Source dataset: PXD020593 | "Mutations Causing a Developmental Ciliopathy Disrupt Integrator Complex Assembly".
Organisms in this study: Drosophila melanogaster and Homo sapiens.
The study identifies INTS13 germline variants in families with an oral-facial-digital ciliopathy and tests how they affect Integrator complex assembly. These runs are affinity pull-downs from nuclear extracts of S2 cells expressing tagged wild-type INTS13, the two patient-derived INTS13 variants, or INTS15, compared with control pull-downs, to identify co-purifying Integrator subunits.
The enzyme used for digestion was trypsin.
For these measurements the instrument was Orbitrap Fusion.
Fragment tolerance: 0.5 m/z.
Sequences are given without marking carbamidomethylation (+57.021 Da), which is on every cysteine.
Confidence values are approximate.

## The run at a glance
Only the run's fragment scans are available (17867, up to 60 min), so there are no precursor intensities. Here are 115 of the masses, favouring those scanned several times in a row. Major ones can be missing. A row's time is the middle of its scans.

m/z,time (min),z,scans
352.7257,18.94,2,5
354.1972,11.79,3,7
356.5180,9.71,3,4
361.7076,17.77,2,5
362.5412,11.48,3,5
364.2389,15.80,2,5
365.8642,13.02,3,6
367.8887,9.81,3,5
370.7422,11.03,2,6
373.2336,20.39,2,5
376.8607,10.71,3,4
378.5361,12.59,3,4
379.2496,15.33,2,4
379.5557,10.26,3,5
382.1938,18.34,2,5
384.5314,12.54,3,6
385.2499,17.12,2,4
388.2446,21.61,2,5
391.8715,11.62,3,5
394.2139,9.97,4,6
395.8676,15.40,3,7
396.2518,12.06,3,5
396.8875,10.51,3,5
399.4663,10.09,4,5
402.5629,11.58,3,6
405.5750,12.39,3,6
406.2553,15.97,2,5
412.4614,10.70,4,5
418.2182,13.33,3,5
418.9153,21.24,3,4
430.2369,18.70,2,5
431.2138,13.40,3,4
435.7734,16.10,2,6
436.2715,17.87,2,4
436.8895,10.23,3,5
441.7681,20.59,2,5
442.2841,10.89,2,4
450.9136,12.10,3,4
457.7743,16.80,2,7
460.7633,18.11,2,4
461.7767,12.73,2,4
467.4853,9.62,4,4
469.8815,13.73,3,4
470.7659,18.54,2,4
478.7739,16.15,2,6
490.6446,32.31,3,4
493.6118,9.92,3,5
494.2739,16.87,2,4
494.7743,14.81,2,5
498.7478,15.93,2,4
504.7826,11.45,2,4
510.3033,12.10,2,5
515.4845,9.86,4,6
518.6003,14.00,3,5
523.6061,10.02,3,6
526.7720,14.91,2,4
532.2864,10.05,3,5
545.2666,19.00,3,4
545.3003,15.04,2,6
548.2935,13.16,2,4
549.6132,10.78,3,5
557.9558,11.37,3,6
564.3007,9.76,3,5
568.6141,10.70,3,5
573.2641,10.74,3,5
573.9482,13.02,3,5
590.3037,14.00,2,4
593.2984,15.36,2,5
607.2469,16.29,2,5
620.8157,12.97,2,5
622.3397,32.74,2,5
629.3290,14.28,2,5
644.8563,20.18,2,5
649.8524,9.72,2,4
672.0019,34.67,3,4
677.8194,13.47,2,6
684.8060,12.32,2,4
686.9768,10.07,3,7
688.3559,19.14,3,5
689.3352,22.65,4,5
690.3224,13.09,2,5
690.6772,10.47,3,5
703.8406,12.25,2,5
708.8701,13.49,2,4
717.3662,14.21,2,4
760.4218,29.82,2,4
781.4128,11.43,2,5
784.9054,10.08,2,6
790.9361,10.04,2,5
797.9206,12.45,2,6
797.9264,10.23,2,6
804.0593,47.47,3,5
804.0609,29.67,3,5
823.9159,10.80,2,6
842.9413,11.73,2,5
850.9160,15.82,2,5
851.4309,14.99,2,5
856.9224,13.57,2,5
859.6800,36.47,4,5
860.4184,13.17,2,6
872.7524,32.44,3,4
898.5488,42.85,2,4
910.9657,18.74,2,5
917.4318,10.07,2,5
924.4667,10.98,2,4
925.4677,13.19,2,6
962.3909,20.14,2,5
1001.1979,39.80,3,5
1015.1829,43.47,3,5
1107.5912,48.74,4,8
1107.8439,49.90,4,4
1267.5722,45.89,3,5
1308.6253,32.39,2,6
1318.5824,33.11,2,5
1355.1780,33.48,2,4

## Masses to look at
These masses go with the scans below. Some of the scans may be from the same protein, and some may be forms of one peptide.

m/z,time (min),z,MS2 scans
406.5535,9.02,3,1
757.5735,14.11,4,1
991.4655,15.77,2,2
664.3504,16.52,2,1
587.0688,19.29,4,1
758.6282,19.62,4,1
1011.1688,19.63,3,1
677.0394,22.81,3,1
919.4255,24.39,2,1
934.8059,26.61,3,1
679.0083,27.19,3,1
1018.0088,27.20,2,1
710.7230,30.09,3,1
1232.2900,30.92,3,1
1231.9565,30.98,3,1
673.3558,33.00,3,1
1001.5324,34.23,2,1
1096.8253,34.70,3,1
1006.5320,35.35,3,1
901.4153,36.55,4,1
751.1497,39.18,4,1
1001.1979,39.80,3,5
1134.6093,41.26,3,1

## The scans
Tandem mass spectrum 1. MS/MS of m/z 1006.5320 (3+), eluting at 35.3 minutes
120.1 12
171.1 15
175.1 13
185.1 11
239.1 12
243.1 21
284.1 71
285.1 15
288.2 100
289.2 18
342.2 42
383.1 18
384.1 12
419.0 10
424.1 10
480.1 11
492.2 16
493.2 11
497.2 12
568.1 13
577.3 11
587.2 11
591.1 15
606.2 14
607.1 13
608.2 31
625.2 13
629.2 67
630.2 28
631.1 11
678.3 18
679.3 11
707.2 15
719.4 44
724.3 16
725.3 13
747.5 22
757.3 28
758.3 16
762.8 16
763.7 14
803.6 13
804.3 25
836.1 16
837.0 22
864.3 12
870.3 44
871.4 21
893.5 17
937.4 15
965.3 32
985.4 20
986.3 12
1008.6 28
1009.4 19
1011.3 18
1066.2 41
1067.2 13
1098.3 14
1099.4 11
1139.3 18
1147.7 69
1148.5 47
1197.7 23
Assignments: 120.1 immonium F, 175.1 y1, 288.2 y2, 492.2 b4, 606.2 b5, 678.3 y6, 747.5 b13²⁺, 762.8 y14²⁺, 804.3 b14²⁺, 864.3 y8, 937.4 b8, 1011.3 y9
Peptide call: LHIQNPSFSQINNLVSTIM(+15.99)SVSTTTLR - highly likely
Protein: Tubulin gamma-1 chain (gammaTub23C, P23257)

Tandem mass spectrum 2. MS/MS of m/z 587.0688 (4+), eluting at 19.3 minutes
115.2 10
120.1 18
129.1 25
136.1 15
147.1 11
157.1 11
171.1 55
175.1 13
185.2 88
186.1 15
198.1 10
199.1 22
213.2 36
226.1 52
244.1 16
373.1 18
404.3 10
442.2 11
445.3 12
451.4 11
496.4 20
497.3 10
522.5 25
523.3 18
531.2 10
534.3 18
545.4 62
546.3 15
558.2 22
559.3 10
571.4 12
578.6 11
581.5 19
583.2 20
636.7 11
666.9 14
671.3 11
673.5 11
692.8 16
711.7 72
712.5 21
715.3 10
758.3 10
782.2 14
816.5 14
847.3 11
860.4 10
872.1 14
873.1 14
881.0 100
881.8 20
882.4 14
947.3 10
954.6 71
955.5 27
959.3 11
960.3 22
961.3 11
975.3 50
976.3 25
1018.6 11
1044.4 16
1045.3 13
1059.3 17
Assignments: 120.1 immonium F, 136.1 immonium Y, 157.1 y1-H2O, 175.1 y1, 185.2 a2, 213.2 b2, 442.2 y12³⁺, 496.4 y4, 545.4 y10²⁺, 583.2 y5, 711.7 y6 or y19³⁺, 881.0 y16²⁺, 882.4 b16²⁺, 954.6 y17²⁺, 1018.6 y18²⁺
Peptide call: VIPQFPSPRPHPPIAQSTGYR - almost certain
Protein: Anastral spindle 2, isoform A (ana2, Q9XZ31)

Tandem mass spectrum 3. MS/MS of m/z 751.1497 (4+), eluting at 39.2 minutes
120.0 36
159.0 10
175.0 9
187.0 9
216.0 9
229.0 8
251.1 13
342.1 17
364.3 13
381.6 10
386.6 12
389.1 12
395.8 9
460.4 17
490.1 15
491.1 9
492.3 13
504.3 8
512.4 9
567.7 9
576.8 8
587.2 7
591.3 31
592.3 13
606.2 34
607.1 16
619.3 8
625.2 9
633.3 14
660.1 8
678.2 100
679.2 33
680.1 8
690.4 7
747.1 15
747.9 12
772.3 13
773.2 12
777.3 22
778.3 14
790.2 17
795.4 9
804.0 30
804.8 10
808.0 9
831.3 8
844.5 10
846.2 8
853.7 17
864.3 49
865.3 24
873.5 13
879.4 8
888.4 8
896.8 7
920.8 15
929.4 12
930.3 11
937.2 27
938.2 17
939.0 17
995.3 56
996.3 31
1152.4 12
Against scan 1, the neutral mass is about 16.00 Da lighter. The peaks in common include that scan's b4, b5, b8, b14²⁺, y1, y6 and y8. Shifted by that mass: scan 1's y9 to 995.3.
Assignments: 120.0 immonium F, 175.0 y1, 251.1 b2, 389.1 y3, 395.8 b7²⁺, 490.1 y4, 492.3 b4, 576.8 b10²⁺, 591.3 y5, 592.3 y5 isotope, 606.2 b5, 607.1 b5 isotope, 633.3 b11²⁺, 660.1 y6-H2O, 678.2 y6, 679.2 y6 isotope, 690.4 b12²⁺, 772.3 b7-H2O, 777.3 y7, 778.3 y7 isotope, 790.2 b7, 804.0 b14²⁺, 844.5 b15-H2O²⁺, 846.2 y8-H2O, 853.7 b15²⁺, 864.3 y8, 865.3 y8 isotope, 896.8 b16²⁺, 937.2 b8, 938.2 b8 isotope, 995.3 y9, 996.3 y9 isotope, 1152.4 b10
Peptide call: LHIQNPSFSQINNLVSTIMSVSTTTLR - almost certain
Protein: Tubulin gamma-1 chain (gammaTub23C, P23257)

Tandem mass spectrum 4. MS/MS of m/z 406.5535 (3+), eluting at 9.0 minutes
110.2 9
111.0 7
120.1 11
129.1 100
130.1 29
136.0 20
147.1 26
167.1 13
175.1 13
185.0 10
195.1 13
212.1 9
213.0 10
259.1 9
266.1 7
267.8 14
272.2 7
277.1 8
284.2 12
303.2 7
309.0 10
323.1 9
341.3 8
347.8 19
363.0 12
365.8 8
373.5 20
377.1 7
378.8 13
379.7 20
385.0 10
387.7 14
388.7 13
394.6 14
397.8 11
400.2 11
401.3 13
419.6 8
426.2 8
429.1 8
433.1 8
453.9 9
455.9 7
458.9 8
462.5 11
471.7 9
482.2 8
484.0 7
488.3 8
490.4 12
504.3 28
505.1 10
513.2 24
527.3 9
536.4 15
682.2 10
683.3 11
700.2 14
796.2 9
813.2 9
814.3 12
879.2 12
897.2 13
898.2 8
Assignments: no assignments
Peptide call: unknown

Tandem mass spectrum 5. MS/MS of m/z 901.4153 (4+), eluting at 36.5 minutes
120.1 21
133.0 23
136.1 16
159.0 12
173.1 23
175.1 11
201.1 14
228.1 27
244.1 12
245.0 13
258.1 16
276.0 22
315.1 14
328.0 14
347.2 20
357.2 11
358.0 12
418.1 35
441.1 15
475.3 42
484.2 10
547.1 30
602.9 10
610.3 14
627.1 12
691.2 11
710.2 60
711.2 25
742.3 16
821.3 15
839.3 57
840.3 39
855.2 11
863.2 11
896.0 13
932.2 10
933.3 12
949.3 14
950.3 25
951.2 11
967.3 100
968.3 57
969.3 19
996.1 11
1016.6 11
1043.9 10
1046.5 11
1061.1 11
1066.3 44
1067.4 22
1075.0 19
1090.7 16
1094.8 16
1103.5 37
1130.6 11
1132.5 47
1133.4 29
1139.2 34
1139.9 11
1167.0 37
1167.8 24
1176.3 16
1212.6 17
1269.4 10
Assignments: 120.1 immonium F, 136.1 immonium Y, 175.1 y1, 245.0 b2, 258.1 y2-H2O, 276.0 y2, 347.2 y3, 358.0 b3, 418.1 y4, 484.2 y8²⁺, 547.1 y5, 610.3 b10²⁺, 710.2 y6, 711.2 y6 isotope, 821.3 y7-H2O, 839.3 y7, 840.3 y7 isotope, 863.2 b7, 949.3 y8-H2O, 950.3 y8-NH3, 951.2 y8-NH3 isotope, 967.3 y8, 968.3 y8 isotope, 1066.3 y9, 1067.4 y9 isotope, 1075.0 b18²⁺, 1132.5 b19²⁺, 1212.6 b20²⁺, 1269.4 b21²⁺
Peptide call: EDIFKDDLNELDESRETVDCLVQEYEAATR - almost certain
Protein: Tubulin gamma-1 chain (gammaTub23C, P23257)

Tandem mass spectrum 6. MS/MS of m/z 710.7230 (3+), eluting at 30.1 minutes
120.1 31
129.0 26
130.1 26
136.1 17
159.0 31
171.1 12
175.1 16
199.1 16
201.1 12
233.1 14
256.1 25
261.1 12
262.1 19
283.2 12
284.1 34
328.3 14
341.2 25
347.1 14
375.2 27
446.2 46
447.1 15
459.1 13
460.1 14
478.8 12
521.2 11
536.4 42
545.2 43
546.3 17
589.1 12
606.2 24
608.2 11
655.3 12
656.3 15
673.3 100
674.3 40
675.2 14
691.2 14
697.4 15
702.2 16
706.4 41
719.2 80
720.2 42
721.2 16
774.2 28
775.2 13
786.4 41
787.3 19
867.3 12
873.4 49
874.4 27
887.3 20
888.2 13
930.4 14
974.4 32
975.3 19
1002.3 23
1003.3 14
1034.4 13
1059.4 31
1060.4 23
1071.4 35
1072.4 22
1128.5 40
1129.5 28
Assignments: 120.1 immonium F, 159.0 immonium W, 175.1 y1, 262.1 y2, 375.2 y3, 446.2 y4, 447.1 y4 isotope, 459.1 b4, 478.8 y9-H2O²⁺, 521.2 b9-H2O²⁺, 536.4 y10²⁺, 545.2 y5, 546.3 y5 isotope, 589.1 b5-NH3, 606.2 b5, 656.3 y6-NH3, 673.3 y6, 674.3 y6 isotope, 697.4 y13-H2O²⁺, 702.2 b6-NH3, 706.4 y13²⁺, 719.2 b6, 720.2 b6 isotope, 786.4 y7, 787.3 y7 isotope, 873.4 y8, 874.4 y8 isotope, 974.4 y9, 975.3 y9 isotope, 1002.3 b8, 1003.3 b8 isotope, 1059.4 b9, 1060.4 b9 isotope, 1071.4 y10, 1072.4 y10 isotope, 1128.5 y11, 1129.5 y11 isotope
Peptide call: KMAQFIPWGPTSIQVALSR - almost certain
Protein: Tubulin gamma-1 chain (gammaTub23C, P23257)

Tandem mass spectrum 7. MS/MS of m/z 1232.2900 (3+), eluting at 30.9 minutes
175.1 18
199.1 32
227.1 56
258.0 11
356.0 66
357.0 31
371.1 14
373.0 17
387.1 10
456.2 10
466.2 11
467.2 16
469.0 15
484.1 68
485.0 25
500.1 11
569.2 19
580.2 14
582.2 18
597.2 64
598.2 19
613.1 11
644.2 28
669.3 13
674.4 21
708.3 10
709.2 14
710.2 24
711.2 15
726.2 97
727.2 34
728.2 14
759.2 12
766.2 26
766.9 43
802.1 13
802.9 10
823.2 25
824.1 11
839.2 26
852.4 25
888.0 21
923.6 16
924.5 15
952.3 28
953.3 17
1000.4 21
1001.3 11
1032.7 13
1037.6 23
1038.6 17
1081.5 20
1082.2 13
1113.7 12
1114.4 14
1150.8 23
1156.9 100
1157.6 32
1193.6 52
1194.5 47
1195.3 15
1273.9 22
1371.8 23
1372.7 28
Assignments: 175.1 y1, 199.1 a2, 227.1 b2, 582.2 b5, 644.2 y5, 674.4 y11²⁺, 710.2 b6, 759.2 y6, 802.1 y14²⁺, 823.2 b7, 824.1 b7 isotope, 852.4 y15²⁺, 888.0 y16²⁺, 923.6 y17²⁺, 952.3 b8, 953.3 b8 isotope, 1000.4 y8, 1001.3 y8 isotope, 1037.6 y19²⁺ or b19-H2O²⁺, 1081.5 y20²⁺ or y29³⁺, 1082.2 b20²⁺, 1156.9 y31³⁺, 1193.6 y22²⁺, 1273.9 y23²⁺, 1371.8 y25²⁺
Peptide call: LLPEEQLEPVCPQSPMAATAPSPHIQLDLENIR picked at isotope +1 - highly likely
Protein: Anastral spindle 2, isoform A (ana2, Q9XZ31)

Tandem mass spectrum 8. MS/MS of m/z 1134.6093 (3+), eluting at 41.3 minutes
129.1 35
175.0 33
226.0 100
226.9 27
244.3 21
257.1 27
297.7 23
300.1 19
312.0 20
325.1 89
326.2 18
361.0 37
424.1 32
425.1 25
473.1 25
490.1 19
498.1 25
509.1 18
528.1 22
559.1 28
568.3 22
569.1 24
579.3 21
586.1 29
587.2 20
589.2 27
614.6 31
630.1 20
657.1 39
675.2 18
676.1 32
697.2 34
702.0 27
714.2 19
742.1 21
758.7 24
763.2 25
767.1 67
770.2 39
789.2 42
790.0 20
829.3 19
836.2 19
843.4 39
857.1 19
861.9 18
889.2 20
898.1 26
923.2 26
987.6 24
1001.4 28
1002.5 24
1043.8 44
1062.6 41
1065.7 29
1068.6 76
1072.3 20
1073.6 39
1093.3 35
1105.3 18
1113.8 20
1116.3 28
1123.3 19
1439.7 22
Assignments: 175.0 y1, 361.0 y3, 473.1 y4-NH3, 490.1 y4, 589.2 y5, 770.2 b7-NH3, 789.2 y7, 790.0 y7 isotope, 843.4 y24³⁺, 1001.4 y9, 1043.8 y20²⁺, 1072.3 y10, 1073.6 b20²⁺, 1093.3 y21²⁺, 1439.7 y27²⁺
Peptide call: SLPQVVYSDIDVSNLANKSDLAALVSLVESVR - highly likely
Protein: Anastral spindle 2, isoform A (ana2, Q9XZ31)

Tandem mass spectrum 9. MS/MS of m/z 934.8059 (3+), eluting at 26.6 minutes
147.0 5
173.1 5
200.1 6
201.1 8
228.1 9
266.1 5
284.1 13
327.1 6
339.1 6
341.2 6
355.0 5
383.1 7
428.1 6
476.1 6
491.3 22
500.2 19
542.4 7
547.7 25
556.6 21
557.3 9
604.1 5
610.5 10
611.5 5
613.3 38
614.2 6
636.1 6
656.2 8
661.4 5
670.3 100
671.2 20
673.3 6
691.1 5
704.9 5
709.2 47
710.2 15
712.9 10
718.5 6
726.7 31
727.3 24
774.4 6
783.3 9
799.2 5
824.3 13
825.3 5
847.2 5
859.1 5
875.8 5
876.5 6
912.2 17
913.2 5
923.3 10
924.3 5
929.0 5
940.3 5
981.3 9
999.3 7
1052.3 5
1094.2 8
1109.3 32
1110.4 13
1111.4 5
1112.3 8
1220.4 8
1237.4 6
Assignments: 147.0 y1, 266.1 y2-H2O, 284.1 y2, 339.1 b3, 355.0 y6²⁺, 383.1 y3, 476.1 b4, 491.3 b8-H2O²⁺, 500.2 b8²⁺, 547.7 b9-H2O²⁺, 556.6 b9²⁺, 613.3 b10²⁺, 636.1 b5, 670.3 b11²⁺, 709.2 y6, 710.2 y6 isotope, 726.7 b12²⁺, 783.3 b13²⁺, 799.2 b6, 824.3 y7, 825.3 y7 isotope, 847.2 b14²⁺, 875.8 b15²⁺, 912.2 b7, 913.2 b7 isotope, 923.3 y8, 924.3 y8 isotope, 940.3 b16²⁺, 999.3 b8, 1052.3 y9, 1094.2 b9-H2O, 1109.3 y10, 1110.4 y10 isotope, 1112.3 b9, 1220.4 y11-NH3, 1237.4 y11
Peptide call: SNHHCYISILNIIQGEVDPTQVHK - almost certain
Protein: Tubulin gamma-1 chain (gammaTub23C, P23257)

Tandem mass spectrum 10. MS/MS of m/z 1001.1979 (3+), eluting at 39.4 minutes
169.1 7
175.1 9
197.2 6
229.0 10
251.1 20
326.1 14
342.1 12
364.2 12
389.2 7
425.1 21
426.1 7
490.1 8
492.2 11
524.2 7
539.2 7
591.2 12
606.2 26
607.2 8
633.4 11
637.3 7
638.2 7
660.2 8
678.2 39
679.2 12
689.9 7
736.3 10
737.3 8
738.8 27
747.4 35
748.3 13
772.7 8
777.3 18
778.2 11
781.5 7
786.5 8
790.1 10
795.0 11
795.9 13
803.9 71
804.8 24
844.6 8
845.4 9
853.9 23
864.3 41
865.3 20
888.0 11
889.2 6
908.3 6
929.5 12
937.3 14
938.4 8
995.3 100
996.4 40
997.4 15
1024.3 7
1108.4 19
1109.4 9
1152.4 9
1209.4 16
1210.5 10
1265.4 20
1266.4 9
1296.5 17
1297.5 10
Same neutral mass as scan 3, in a different charge state and at about the same time. The peaks in common include scan 3's b11²⁺, b14²⁺, y1, y4, y5, y6, y7 and y8.
Assignments: 175.1 y1, 251.1 b2, 364.2 b3, 490.1 y4, 492.2 b4, 591.2 y5, 606.2 b5, 607.2 b5 isotope, 633.4 b11²⁺, 660.2 y6-H2O, 678.2 y6, 679.2 y6 isotope, 738.8 b13-NH3²⁺ or b13-H2O²⁺, 747.4 b13²⁺, 777.3 y7, 778.2 y7 isotope, 790.1 b7, 803.9 b14²⁺, 864.3 y8, 865.3 y8 isotope, 888.0 b16-H2O²⁺, 937.3 b8, 938.4 b8 isotope, 1024.3 b9, 1108.4 y10, 1109.4 y10 isotope, 1152.4 b10, 1209.4 y11, 1210.5 y11 isotope, 1265.4 b11, 1266.4 b11 isotope, 1296.5 y12, 1297.5 y12 isotope
Peptide call: LHIQNPSFSQINNLVSTIMSVSTTTLR - almost certain
Protein: Tubulin gamma-1 chain (gammaTub23C, P23257)

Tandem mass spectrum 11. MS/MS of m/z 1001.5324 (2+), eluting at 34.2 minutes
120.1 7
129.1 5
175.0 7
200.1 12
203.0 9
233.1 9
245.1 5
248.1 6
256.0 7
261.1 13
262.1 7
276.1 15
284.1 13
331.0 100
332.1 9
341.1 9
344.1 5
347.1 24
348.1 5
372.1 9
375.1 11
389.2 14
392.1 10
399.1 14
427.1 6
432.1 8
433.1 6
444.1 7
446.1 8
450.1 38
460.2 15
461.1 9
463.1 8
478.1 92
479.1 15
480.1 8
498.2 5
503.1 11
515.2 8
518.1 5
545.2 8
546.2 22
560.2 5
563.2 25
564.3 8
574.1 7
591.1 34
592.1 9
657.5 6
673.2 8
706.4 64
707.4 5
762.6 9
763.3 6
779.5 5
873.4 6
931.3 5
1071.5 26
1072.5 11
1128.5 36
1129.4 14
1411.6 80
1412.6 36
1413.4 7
Compared with scan 6, this peptide measures about 128.10 Da lighter. Shared peaks include scan 6's y3, y4, y5, y6, y8, y10, y11 and y13²⁺. Shifted by that mass: that scan's b4 to 331.0 (b3 here), b5 to 478.1 (b4 here), b6 to 591.1 (b5 here), b9 to 931.3 (b8 here).
Assignments: 120.1 immonium F, 203.0 b2, 245.1 y2-NH3, 331.0 b3, 375.1 y3, 446.1 y4, 450.1 a4, 460.2 b4-H2O, 478.1 b4, 479.1 b4 isotope, 545.2 y5, 563.2 a5, 574.1 b5-NH3, 591.1 b5, 592.1 b5 isotope, 673.2 y6, 706.4 y13²⁺, 763.3 y14²⁺, 873.4 y8, 931.3 b8, 1071.5 y10, 1072.5 y10 isotope, 1128.5 y11, 1411.6 y13, 1412.6 y13 isotope
Peptide call: MAQFIPWGPTSIQVALSR - almost certain
Protein: Tubulin gamma-1 chain (gammaTub23C, P23257)

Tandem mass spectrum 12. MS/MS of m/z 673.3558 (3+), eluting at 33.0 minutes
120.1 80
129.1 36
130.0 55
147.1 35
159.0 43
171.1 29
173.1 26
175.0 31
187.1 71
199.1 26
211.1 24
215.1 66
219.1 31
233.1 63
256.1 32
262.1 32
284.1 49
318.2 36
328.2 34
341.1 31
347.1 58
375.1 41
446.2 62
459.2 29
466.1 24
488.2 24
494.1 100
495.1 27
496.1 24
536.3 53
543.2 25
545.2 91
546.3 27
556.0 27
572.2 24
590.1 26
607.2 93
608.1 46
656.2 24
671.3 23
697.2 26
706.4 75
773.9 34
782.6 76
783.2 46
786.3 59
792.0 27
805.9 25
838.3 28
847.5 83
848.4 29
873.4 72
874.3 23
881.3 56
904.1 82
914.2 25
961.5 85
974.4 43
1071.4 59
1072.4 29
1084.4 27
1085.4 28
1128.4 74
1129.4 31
Compared with scan 11, this peptide measures about 16.00 Da heavier. The peaks in common include scan 11's y3, y4, y5, y8, y10, y11 and y13²⁺. Shifted by that mass: scan 11's b2 to 219.1, b3 to 347.1, b4 to 494.1, b5 to 607.2.
Assignments: 120.1 immonium F, 159.0 immonium W, 175.0 y1, 219.1 b2, 262.1 y2, 347.1 b3, 375.1 y3, 446.2 y4, 466.1 a4, 488.2 y9²⁺, 494.1 b4, 495.1 b4 isotope, 536.3 y10²⁺, 545.2 y5, 546.3 y5 isotope, 556.0 y11-H2O²⁺, 590.1 b5-NH3, 607.2 b5, 608.1 b5 isotope, 656.2 y6-NH3, 706.4 y13²⁺, 786.3 y7, 873.4 y8, 874.3 y8 isotope, 974.4 y9, 1071.4 y10, 1072.4 y10 isotope, 1128.4 y11, 1129.4 y11 isotope
Peptide call: M(+15.99)AQFIPWGPTSIQVALSR - almost certain
Protein: Tubulin gamma-1 chain (gammaTub23C, P23257)

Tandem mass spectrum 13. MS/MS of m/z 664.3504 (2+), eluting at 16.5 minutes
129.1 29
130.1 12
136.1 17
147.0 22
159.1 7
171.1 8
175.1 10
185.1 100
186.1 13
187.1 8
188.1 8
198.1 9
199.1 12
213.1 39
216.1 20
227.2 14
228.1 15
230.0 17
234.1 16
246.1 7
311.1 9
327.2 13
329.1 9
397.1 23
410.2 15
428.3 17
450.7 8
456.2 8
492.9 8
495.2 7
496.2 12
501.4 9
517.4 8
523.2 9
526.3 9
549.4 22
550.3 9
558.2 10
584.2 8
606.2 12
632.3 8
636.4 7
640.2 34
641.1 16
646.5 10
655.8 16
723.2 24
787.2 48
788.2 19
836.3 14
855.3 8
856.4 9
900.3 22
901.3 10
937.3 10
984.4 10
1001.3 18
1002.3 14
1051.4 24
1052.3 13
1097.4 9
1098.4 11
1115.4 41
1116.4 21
Assignments: 129.1 y1-H2O, 136.1 immonium Y, 147.0 y1, 185.1 a2, 213.1 b2, 216.1 y2-H2O, 234.1 y2, 327.2 b3, 397.1 y3, 410.2 b4-H2O, 428.3 b4, 450.7 y8²⁺, 496.2 y4, 501.4 y9²⁺, 523.2 b5-H2O, 558.2 y10²⁺, 640.2 y6, 641.1 y6 isotope, 787.2 y7, 788.2 y7 isotope, 900.3 y8, 901.3 y8 isotope, 984.4 y9-NH3, 1001.3 y9, 1002.3 y9 isotope, 1098.4 y10-NH3, 1115.4 y10, 1116.4 y10 isotope
Peptide call: VINTIM(+15.99)GSVYSK - almost certain
Protein: Tubulin gamma-1 chain (gammaTub23C, P23257)

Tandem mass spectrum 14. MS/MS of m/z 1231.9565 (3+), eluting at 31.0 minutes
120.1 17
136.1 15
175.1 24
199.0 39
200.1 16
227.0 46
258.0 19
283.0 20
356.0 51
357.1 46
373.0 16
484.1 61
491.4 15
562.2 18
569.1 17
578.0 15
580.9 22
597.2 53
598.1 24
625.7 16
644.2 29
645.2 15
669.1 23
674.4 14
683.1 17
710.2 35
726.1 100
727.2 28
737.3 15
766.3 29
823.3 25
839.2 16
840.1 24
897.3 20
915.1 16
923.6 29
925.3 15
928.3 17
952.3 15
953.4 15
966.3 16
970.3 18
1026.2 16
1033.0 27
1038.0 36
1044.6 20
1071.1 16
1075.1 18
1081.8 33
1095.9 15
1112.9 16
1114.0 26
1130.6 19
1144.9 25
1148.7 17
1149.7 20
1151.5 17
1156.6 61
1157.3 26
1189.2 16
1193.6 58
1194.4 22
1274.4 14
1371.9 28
Assignments: 175.1 y1, 199.0 a2, 227.0 b2, 625.7 y10²⁺, 644.2 y5, 645.2 y5 isotope, 674.4 y11²⁺, 710.2 b6, 766.3 y13²⁺, 823.3 b7, 923.6 y17²⁺, 925.3 b16²⁺, 952.3 b8, 1038.0 y19²⁺, 1130.6 b21²⁺ or b10-H2O, 1144.9 y21²⁺, 1156.6 y31³⁺, 1193.6 y22²⁺, 1371.9 y25²⁺
Peptide call: LLPEEQLEPVCPQSPMAATAPSPHIQLDLENIR - highly likely
Protein: Anastral spindle 2, isoform A (ana2, Q9XZ31)

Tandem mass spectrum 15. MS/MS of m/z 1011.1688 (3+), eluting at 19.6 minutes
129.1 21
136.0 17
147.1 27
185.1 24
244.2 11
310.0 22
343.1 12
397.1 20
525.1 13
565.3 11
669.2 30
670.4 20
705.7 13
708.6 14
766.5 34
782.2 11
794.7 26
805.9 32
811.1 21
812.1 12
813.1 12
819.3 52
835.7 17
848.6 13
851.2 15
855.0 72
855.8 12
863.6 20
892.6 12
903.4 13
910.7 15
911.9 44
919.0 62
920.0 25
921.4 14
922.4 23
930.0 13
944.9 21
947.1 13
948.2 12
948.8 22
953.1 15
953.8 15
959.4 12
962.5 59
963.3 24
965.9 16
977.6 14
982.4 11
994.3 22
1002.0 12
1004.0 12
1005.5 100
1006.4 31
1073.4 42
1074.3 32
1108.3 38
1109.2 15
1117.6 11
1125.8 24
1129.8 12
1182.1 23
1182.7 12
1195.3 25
Assignments: 136.0 immonium Y, 147.1 y1, 185.1 b2, 310.0 y2, 397.1 y3, 525.1 b5, 669.2 y6, 766.5 y14²⁺ or y21³⁺, 782.2 y7, 794.7 y15²⁺, 819.3 b15²⁺, 851.2 y16²⁺, 855.0 b16²⁺, 911.9 y25³⁺, 919.0 b17²⁺, 962.5 b18²⁺, 965.9 y18²⁺, 994.3 y9-NH3, 1002.0 b19-H2O²⁺, 1108.3 y10, 1109.2 y10 isotope, 1125.8 b21²⁺, 1182.1 b22²⁺, 1195.3 y11
Peptide call: SPNPEPLRPIDNIGHAQSPNDISNASYK - almost certain
Protein: Anastral spindle 2, isoform A (ana2, Q9XZ31)

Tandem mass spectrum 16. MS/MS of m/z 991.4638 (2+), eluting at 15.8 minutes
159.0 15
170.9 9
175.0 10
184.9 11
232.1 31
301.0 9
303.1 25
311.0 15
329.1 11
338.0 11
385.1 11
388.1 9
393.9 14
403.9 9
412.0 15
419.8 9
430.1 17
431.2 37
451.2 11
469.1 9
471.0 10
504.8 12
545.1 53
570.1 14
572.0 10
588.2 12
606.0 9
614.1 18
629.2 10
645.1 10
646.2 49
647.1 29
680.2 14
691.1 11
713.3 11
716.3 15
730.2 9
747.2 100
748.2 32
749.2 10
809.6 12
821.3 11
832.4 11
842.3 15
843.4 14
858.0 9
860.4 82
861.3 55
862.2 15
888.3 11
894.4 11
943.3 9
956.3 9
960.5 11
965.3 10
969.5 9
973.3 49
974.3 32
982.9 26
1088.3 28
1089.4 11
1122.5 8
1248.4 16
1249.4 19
Assignments: 159.0 b2, 175.0 y1, 232.1 y2, 303.1 y3, 329.1 b4-H2O, 430.1 b5-H2O, 431.2 y4, 545.1 y5, 588.2 b7-H2O, 606.0 b7, 629.2 y6-NH3, 646.2 y6, 716.3 b8-H2O, 730.2 y7-NH3 or y13-H2O²⁺, 747.2 y7, 748.2 y7 isotope, 842.3 y8-H2O, 860.4 y8, 861.3 y8 isotope, 894.4 b9, 973.3 y9, 974.3 y9 isotope, 1088.3 y10, 1089.4 y10 isotope, 1122.5 b11, 1248.4 y11
Peptide call: ASSTTGTQCDILTTNQAGR - almost certain
Protein: Anastral spindle 2, isoform A (ana2, Q9XZ31)

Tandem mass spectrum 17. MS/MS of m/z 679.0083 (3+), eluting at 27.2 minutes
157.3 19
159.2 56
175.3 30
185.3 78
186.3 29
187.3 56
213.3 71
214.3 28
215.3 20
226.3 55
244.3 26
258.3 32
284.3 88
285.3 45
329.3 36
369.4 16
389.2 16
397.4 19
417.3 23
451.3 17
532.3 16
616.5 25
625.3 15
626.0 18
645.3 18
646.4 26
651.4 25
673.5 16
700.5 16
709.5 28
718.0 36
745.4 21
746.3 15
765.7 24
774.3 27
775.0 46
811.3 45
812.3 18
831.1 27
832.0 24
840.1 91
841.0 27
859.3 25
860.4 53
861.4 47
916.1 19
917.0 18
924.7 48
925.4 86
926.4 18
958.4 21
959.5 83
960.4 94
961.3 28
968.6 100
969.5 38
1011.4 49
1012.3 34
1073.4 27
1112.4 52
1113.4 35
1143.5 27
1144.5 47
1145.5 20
Assignments: 159.2 a2, 175.3 y1, 187.3 b2, 226.3 y3²⁺, 244.3 b3, 417.3 y10³⁺, 451.3 y3, 616.5 y10-H2O²⁺, 625.3 y10²⁺, 651.4 y5, 718.0 y12²⁺, 774.3 y13²⁺, 811.3 y6, 812.3 y6 isotope, 840.1 y14²⁺, 916.1 y16-H2O²⁺, 925.4 y16²⁺, 968.6 y17²⁺, 1011.4 y8, 1012.3 y8 isotope, 1112.4 y9, 1113.4 y9 isotope
Peptide call: VSGLMLANHTSICSLFER - almost certain
Protein: Tubulin gamma-1 chain (gammaTub23C, P23257)

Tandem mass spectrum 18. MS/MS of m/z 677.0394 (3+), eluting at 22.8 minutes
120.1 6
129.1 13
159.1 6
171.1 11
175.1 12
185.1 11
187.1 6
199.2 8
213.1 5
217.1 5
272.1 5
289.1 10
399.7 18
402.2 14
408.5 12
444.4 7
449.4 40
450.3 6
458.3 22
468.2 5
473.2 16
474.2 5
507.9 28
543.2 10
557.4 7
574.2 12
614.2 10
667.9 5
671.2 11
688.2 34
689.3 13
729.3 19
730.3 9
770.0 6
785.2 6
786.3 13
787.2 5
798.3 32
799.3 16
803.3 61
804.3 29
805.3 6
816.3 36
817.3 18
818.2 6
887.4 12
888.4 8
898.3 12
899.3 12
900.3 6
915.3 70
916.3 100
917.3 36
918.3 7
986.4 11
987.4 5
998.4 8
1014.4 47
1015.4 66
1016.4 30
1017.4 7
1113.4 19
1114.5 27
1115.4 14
Assignments: 129.1 a1, 175.1 y1, 289.1 y2, 402.2 y3 or y7²⁺, 449.4 b9-H2O²⁺, 458.3 b9²⁺, 473.2 y4, 474.2 y4 isotope, 507.9 b10²⁺, 543.2 b5, 557.4 b11²⁺, 574.2 y5, 614.2 b6, 688.2 y6, 689.3 y6 isotope, 729.3 b7, 730.3 b7 isotope, 785.2 y7-H2O, 786.3 y7-NH3, 787.2 y7-NH3 isotope, 798.3 b8-H2O, 799.3 b8-H2O isotope, 803.3 y7, 804.3 y7 isotope, 816.3 b8, 817.3 b8 isotope, 898.3 y8-H2O or b9-NH3, 899.3 y8-NH3, 900.3 y8-NH3 isotope, 915.3 b9, 916.3 y8, 917.3 y8 isotope, 998.4 y9-NH3, 1014.4 b10, 1015.4 y9, 1016.4 y9 isotope, 1113.4 b11, 1114.5 y10, 1115.4 y10 isotope
Peptide call: RLTTAADSVVVLDNTALNR - almost certain
Protein: Tubulin gamma-1 chain (gammaTub23C, P23257)

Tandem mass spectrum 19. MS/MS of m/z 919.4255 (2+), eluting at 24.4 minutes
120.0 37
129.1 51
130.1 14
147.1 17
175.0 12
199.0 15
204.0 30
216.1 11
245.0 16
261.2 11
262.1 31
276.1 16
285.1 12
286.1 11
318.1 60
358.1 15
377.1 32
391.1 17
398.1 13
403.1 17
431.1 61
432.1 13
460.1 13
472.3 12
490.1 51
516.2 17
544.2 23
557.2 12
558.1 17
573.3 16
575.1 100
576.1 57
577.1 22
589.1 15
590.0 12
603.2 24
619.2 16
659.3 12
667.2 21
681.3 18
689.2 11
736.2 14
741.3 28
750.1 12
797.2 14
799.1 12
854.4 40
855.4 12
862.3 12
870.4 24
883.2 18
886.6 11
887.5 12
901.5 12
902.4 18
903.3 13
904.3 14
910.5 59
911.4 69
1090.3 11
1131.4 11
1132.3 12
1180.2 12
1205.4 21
Against scan 5, this peptide measures about 1764.80 Da lighter. The peaks in common include that scan's b2, b3 and y1.
Assignments: 120.0 immonium F, 175.0 y1, 245.0 b2, 262.1 y2, 358.1 b3, 391.1 y3, 603.2 y10²⁺, 619.2 y5, 667.2 y11²⁺ or b11²⁺, 862.3 y7, 910.5 precursor-H2O²⁺, 911.4 precursor-NH3²⁺, 1090.3 y9 or b9, 1205.4 y10
Peptide call: EDIFKDDLNELDESR - almost certain
Protein: Tubulin gamma-1 chain (gammaTub23C, P23257)

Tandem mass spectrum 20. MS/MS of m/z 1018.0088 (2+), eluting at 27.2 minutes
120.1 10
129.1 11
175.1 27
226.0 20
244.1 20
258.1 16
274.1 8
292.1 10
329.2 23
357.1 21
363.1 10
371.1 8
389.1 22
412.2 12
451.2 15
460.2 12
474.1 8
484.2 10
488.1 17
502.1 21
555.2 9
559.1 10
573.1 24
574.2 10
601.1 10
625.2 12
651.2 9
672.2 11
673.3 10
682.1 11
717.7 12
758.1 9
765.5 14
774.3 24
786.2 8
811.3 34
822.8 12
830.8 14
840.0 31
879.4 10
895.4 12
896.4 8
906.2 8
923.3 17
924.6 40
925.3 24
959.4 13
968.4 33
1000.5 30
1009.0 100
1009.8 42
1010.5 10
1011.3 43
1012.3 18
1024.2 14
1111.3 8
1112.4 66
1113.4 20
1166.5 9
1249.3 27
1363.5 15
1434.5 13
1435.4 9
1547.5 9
The same neutral mass as scan 17, in a different charge state and at about the same time. Recurring here: scan 17's y6, y8, y9, y10²⁺, y12²⁺, y13²⁺, y14²⁺ and y17²⁺.
Assignments: 120.1 immonium F, 175.1 y1, 226.0 b3-H2O, 244.1 b3, 329.2 a4, 357.1 b4, 451.2 y3, 460.2 a5, 488.1 b5, 573.1 a6, 601.1 b6, 625.2 y10²⁺, 651.2 y5, 672.2 b7, 717.7 y12²⁺, 774.3 y13²⁺, 786.2 b8, 811.3 y6, 840.0 y14²⁺, 923.3 b9, 924.6 y7, 968.4 y17²⁺, 1009.0 precursor-H2O²⁺, 1011.3 y8, 1012.3 y8 isotope, 1024.2 b10, 1111.3 b11, 1112.4 y9, 1113.4 y9 isotope, 1249.3 y10, 1363.5 y11, 1434.5 y12, 1435.4 y12 isotope, 1547.5 y13
Peptide call: VSGLMLANHTSICSLFER - almost certain
Protein: Tubulin gamma-1 chain (gammaTub23C, P23257)

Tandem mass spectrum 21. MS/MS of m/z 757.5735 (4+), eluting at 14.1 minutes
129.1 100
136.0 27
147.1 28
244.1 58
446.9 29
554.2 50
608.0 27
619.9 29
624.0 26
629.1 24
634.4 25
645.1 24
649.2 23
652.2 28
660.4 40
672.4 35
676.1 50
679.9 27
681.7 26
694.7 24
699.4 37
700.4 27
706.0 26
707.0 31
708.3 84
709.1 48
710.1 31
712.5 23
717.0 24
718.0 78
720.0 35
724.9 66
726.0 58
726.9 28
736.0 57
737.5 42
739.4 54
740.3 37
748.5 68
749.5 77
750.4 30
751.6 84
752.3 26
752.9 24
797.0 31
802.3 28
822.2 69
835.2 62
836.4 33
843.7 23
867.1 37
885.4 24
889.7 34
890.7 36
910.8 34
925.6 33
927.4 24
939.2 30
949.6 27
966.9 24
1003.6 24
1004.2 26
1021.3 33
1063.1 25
Assignments: 136.0 immonium Y, 147.1 y1, 244.1 y2 or a2, 676.1 b12²⁺, 712.5 y19³⁺, 736.0 y20³⁺, 802.3 b14²⁺, 822.2 b7, 835.2 y8, 836.4 y8 isotope, 867.1 b15²⁺, 889.7 y16²⁺, 1021.3 b9
Peptide call: DRNYASDAQQTTNHMNCNAGGYNAEPK - almost certain
Protein: Anastral spindle 2, isoform A (ana2, Q9XZ31)

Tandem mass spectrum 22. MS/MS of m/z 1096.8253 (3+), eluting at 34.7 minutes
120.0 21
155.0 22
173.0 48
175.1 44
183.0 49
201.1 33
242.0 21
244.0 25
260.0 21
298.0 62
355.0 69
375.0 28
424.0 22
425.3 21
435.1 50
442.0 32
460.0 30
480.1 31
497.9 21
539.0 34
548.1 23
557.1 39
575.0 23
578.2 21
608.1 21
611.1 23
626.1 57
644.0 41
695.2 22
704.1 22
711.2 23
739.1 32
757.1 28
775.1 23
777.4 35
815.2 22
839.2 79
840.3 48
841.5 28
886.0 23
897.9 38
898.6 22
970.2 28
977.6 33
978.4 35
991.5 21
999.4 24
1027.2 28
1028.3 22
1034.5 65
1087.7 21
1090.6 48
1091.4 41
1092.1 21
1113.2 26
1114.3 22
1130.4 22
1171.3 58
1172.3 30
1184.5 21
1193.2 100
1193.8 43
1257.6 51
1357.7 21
Assignments: 120.0 immonium F, 173.0 a2, 175.1 y1, 183.0 b2-H2O, 201.1 b2, 298.0 b3-H2O, 435.1 y3, 460.0 b5, 548.1 y4, 575.0 b6, 695.2 y5, 839.2 y7, 840.3 y7 isotope, 897.9 y18²⁺, 978.4 y19²⁺, 1034.5 y20²⁺, 1171.3 y11, 1172.3 y11 isotope, 1184.5 y23-NH3²⁺ or y23-H2O²⁺, 1193.2 y23²⁺, 1257.6 y24²⁺, 1357.7 y26²⁺
Peptide call: EADGSDSLEGFILCHSIAGGTGSGMGSFIMER - almost certain
Protein: Tubulin gamma-1 chain (gammaTub23C, P23257)

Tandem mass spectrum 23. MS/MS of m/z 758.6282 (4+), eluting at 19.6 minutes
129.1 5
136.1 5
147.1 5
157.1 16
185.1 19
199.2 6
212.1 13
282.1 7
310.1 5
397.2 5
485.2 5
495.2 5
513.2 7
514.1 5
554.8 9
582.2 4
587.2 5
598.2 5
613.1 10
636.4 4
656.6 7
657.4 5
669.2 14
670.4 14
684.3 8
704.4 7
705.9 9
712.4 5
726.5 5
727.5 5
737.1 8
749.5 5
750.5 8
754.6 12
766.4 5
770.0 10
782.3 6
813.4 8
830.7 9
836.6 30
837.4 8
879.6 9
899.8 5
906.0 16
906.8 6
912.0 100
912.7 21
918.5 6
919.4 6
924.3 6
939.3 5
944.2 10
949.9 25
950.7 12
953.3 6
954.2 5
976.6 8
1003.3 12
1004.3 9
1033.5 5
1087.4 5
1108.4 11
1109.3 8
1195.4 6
Same neutral mass as scan 15, in a different charge state and at about the same time. Recurring here: that scan's y1, y2, y3, y6, y7, y10, y11 and y25³⁺.
Assignments: 129.1 y1-H2O, 136.1 immonium Y, 147.1 y1, 157.1 a2, 185.1 b2, 282.1 b3-NH3, 310.1 y2, 397.2 y3, 554.8 y10²⁺, 582.2 y5, 598.2 y11²⁺, 613.1 b17³⁺, 669.2 y6, 782.3 y7, 836.6 y23³⁺, 912.0 y25³⁺, 949.9 y26³⁺, 1108.4 y10, 1109.3 y10 isotope, 1195.4 y11
Peptide call: SPNPEPLRPIDNIGHAQSPNDISNASYK - almost certain
Protein: Anastral spindle 2, isoform A (ana2, Q9XZ31)

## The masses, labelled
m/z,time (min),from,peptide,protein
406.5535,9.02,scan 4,not assigned,-
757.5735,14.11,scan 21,DRNYASDAQQTTNHMNCNAGGYNAEPK,ana2
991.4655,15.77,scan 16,ASSTTGTQCDILTTNQAGR,ana2
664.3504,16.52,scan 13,VINTIM(+15.99)GSVYSK,gammaTub23C
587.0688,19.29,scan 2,VIPQFPSPRPHPPIAQSTGYR,ana2
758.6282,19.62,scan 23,SPNPEPLRPIDNIGHAQSPNDISNASYK,ana2
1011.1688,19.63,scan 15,SPNPEPLRPIDNIGHAQSPNDISNASYK,ana2
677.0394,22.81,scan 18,RLTTAADSVVVLDNTALNR,gammaTub23C
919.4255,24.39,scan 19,EDIFKDDLNELDESR,gammaTub23C
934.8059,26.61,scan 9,SNHHCYISILNIIQGEVDPTQVHK,gammaTub23C
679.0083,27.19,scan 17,VSGLMLANHTSICSLFER,gammaTub23C
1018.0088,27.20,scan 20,VSGLMLANHTSICSLFER,gammaTub23C
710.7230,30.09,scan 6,KMAQFIPWGPTSIQVALSR,gammaTub23C
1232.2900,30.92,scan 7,LLPEEQLEPVCPQSPMAATAPSPHIQLDLENIR picked at isotope +1,ana2
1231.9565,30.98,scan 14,LLPEEQLEPVCPQSPMAATAPSPHIQLDLENIR,ana2
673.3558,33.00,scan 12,M(+15.99)AQFIPWGPTSIQVALSR,gammaTub23C
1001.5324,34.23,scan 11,MAQFIPWGPTSIQVALSR,gammaTub23C
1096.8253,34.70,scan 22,EADGSDSLEGFILCHSIAGGTGSGMGSFIMER,gammaTub23C
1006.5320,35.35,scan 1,LHIQNPSFSQINNLVSTIM(+15.99)SVSTTTLR,gammaTub23C
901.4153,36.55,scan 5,EDIFKDDLNELDESRETVDCLVQEYEAATR,gammaTub23C
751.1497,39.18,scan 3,LHIQNPSFSQINNLVSTIMSVSTTTLR,gammaTub23C
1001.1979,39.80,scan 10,LHIQNPSFSQINNLVSTIMSVSTTTLR,gammaTub23C
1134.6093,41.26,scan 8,SLPQVVYSDIDVSNLANKSDLAALVSLVESVR,ana2

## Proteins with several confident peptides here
- Scans 1, 3, 5, 6, 9, 10, 11, 12, 13, 17, 18, 19, 20 and 22: 10 peptides of Tubulin gamma-1 chain (gammaTub23C, P23257). These scans cover residues 73-84, 125-156, 194-212, 218-244, 317-340, 349-367, 378-395 and 416-445 of its 475 residues.
- Scans 2, 7, 8, 14, 15, 16, 21 and 23: 6 peptides of Anastral spindle 2, isoform A (ana2, Q9XZ31). These scans cover residues 114-140, 177-208, 236-254, 278-298, 348-375 and 382-414 of its 420 residues.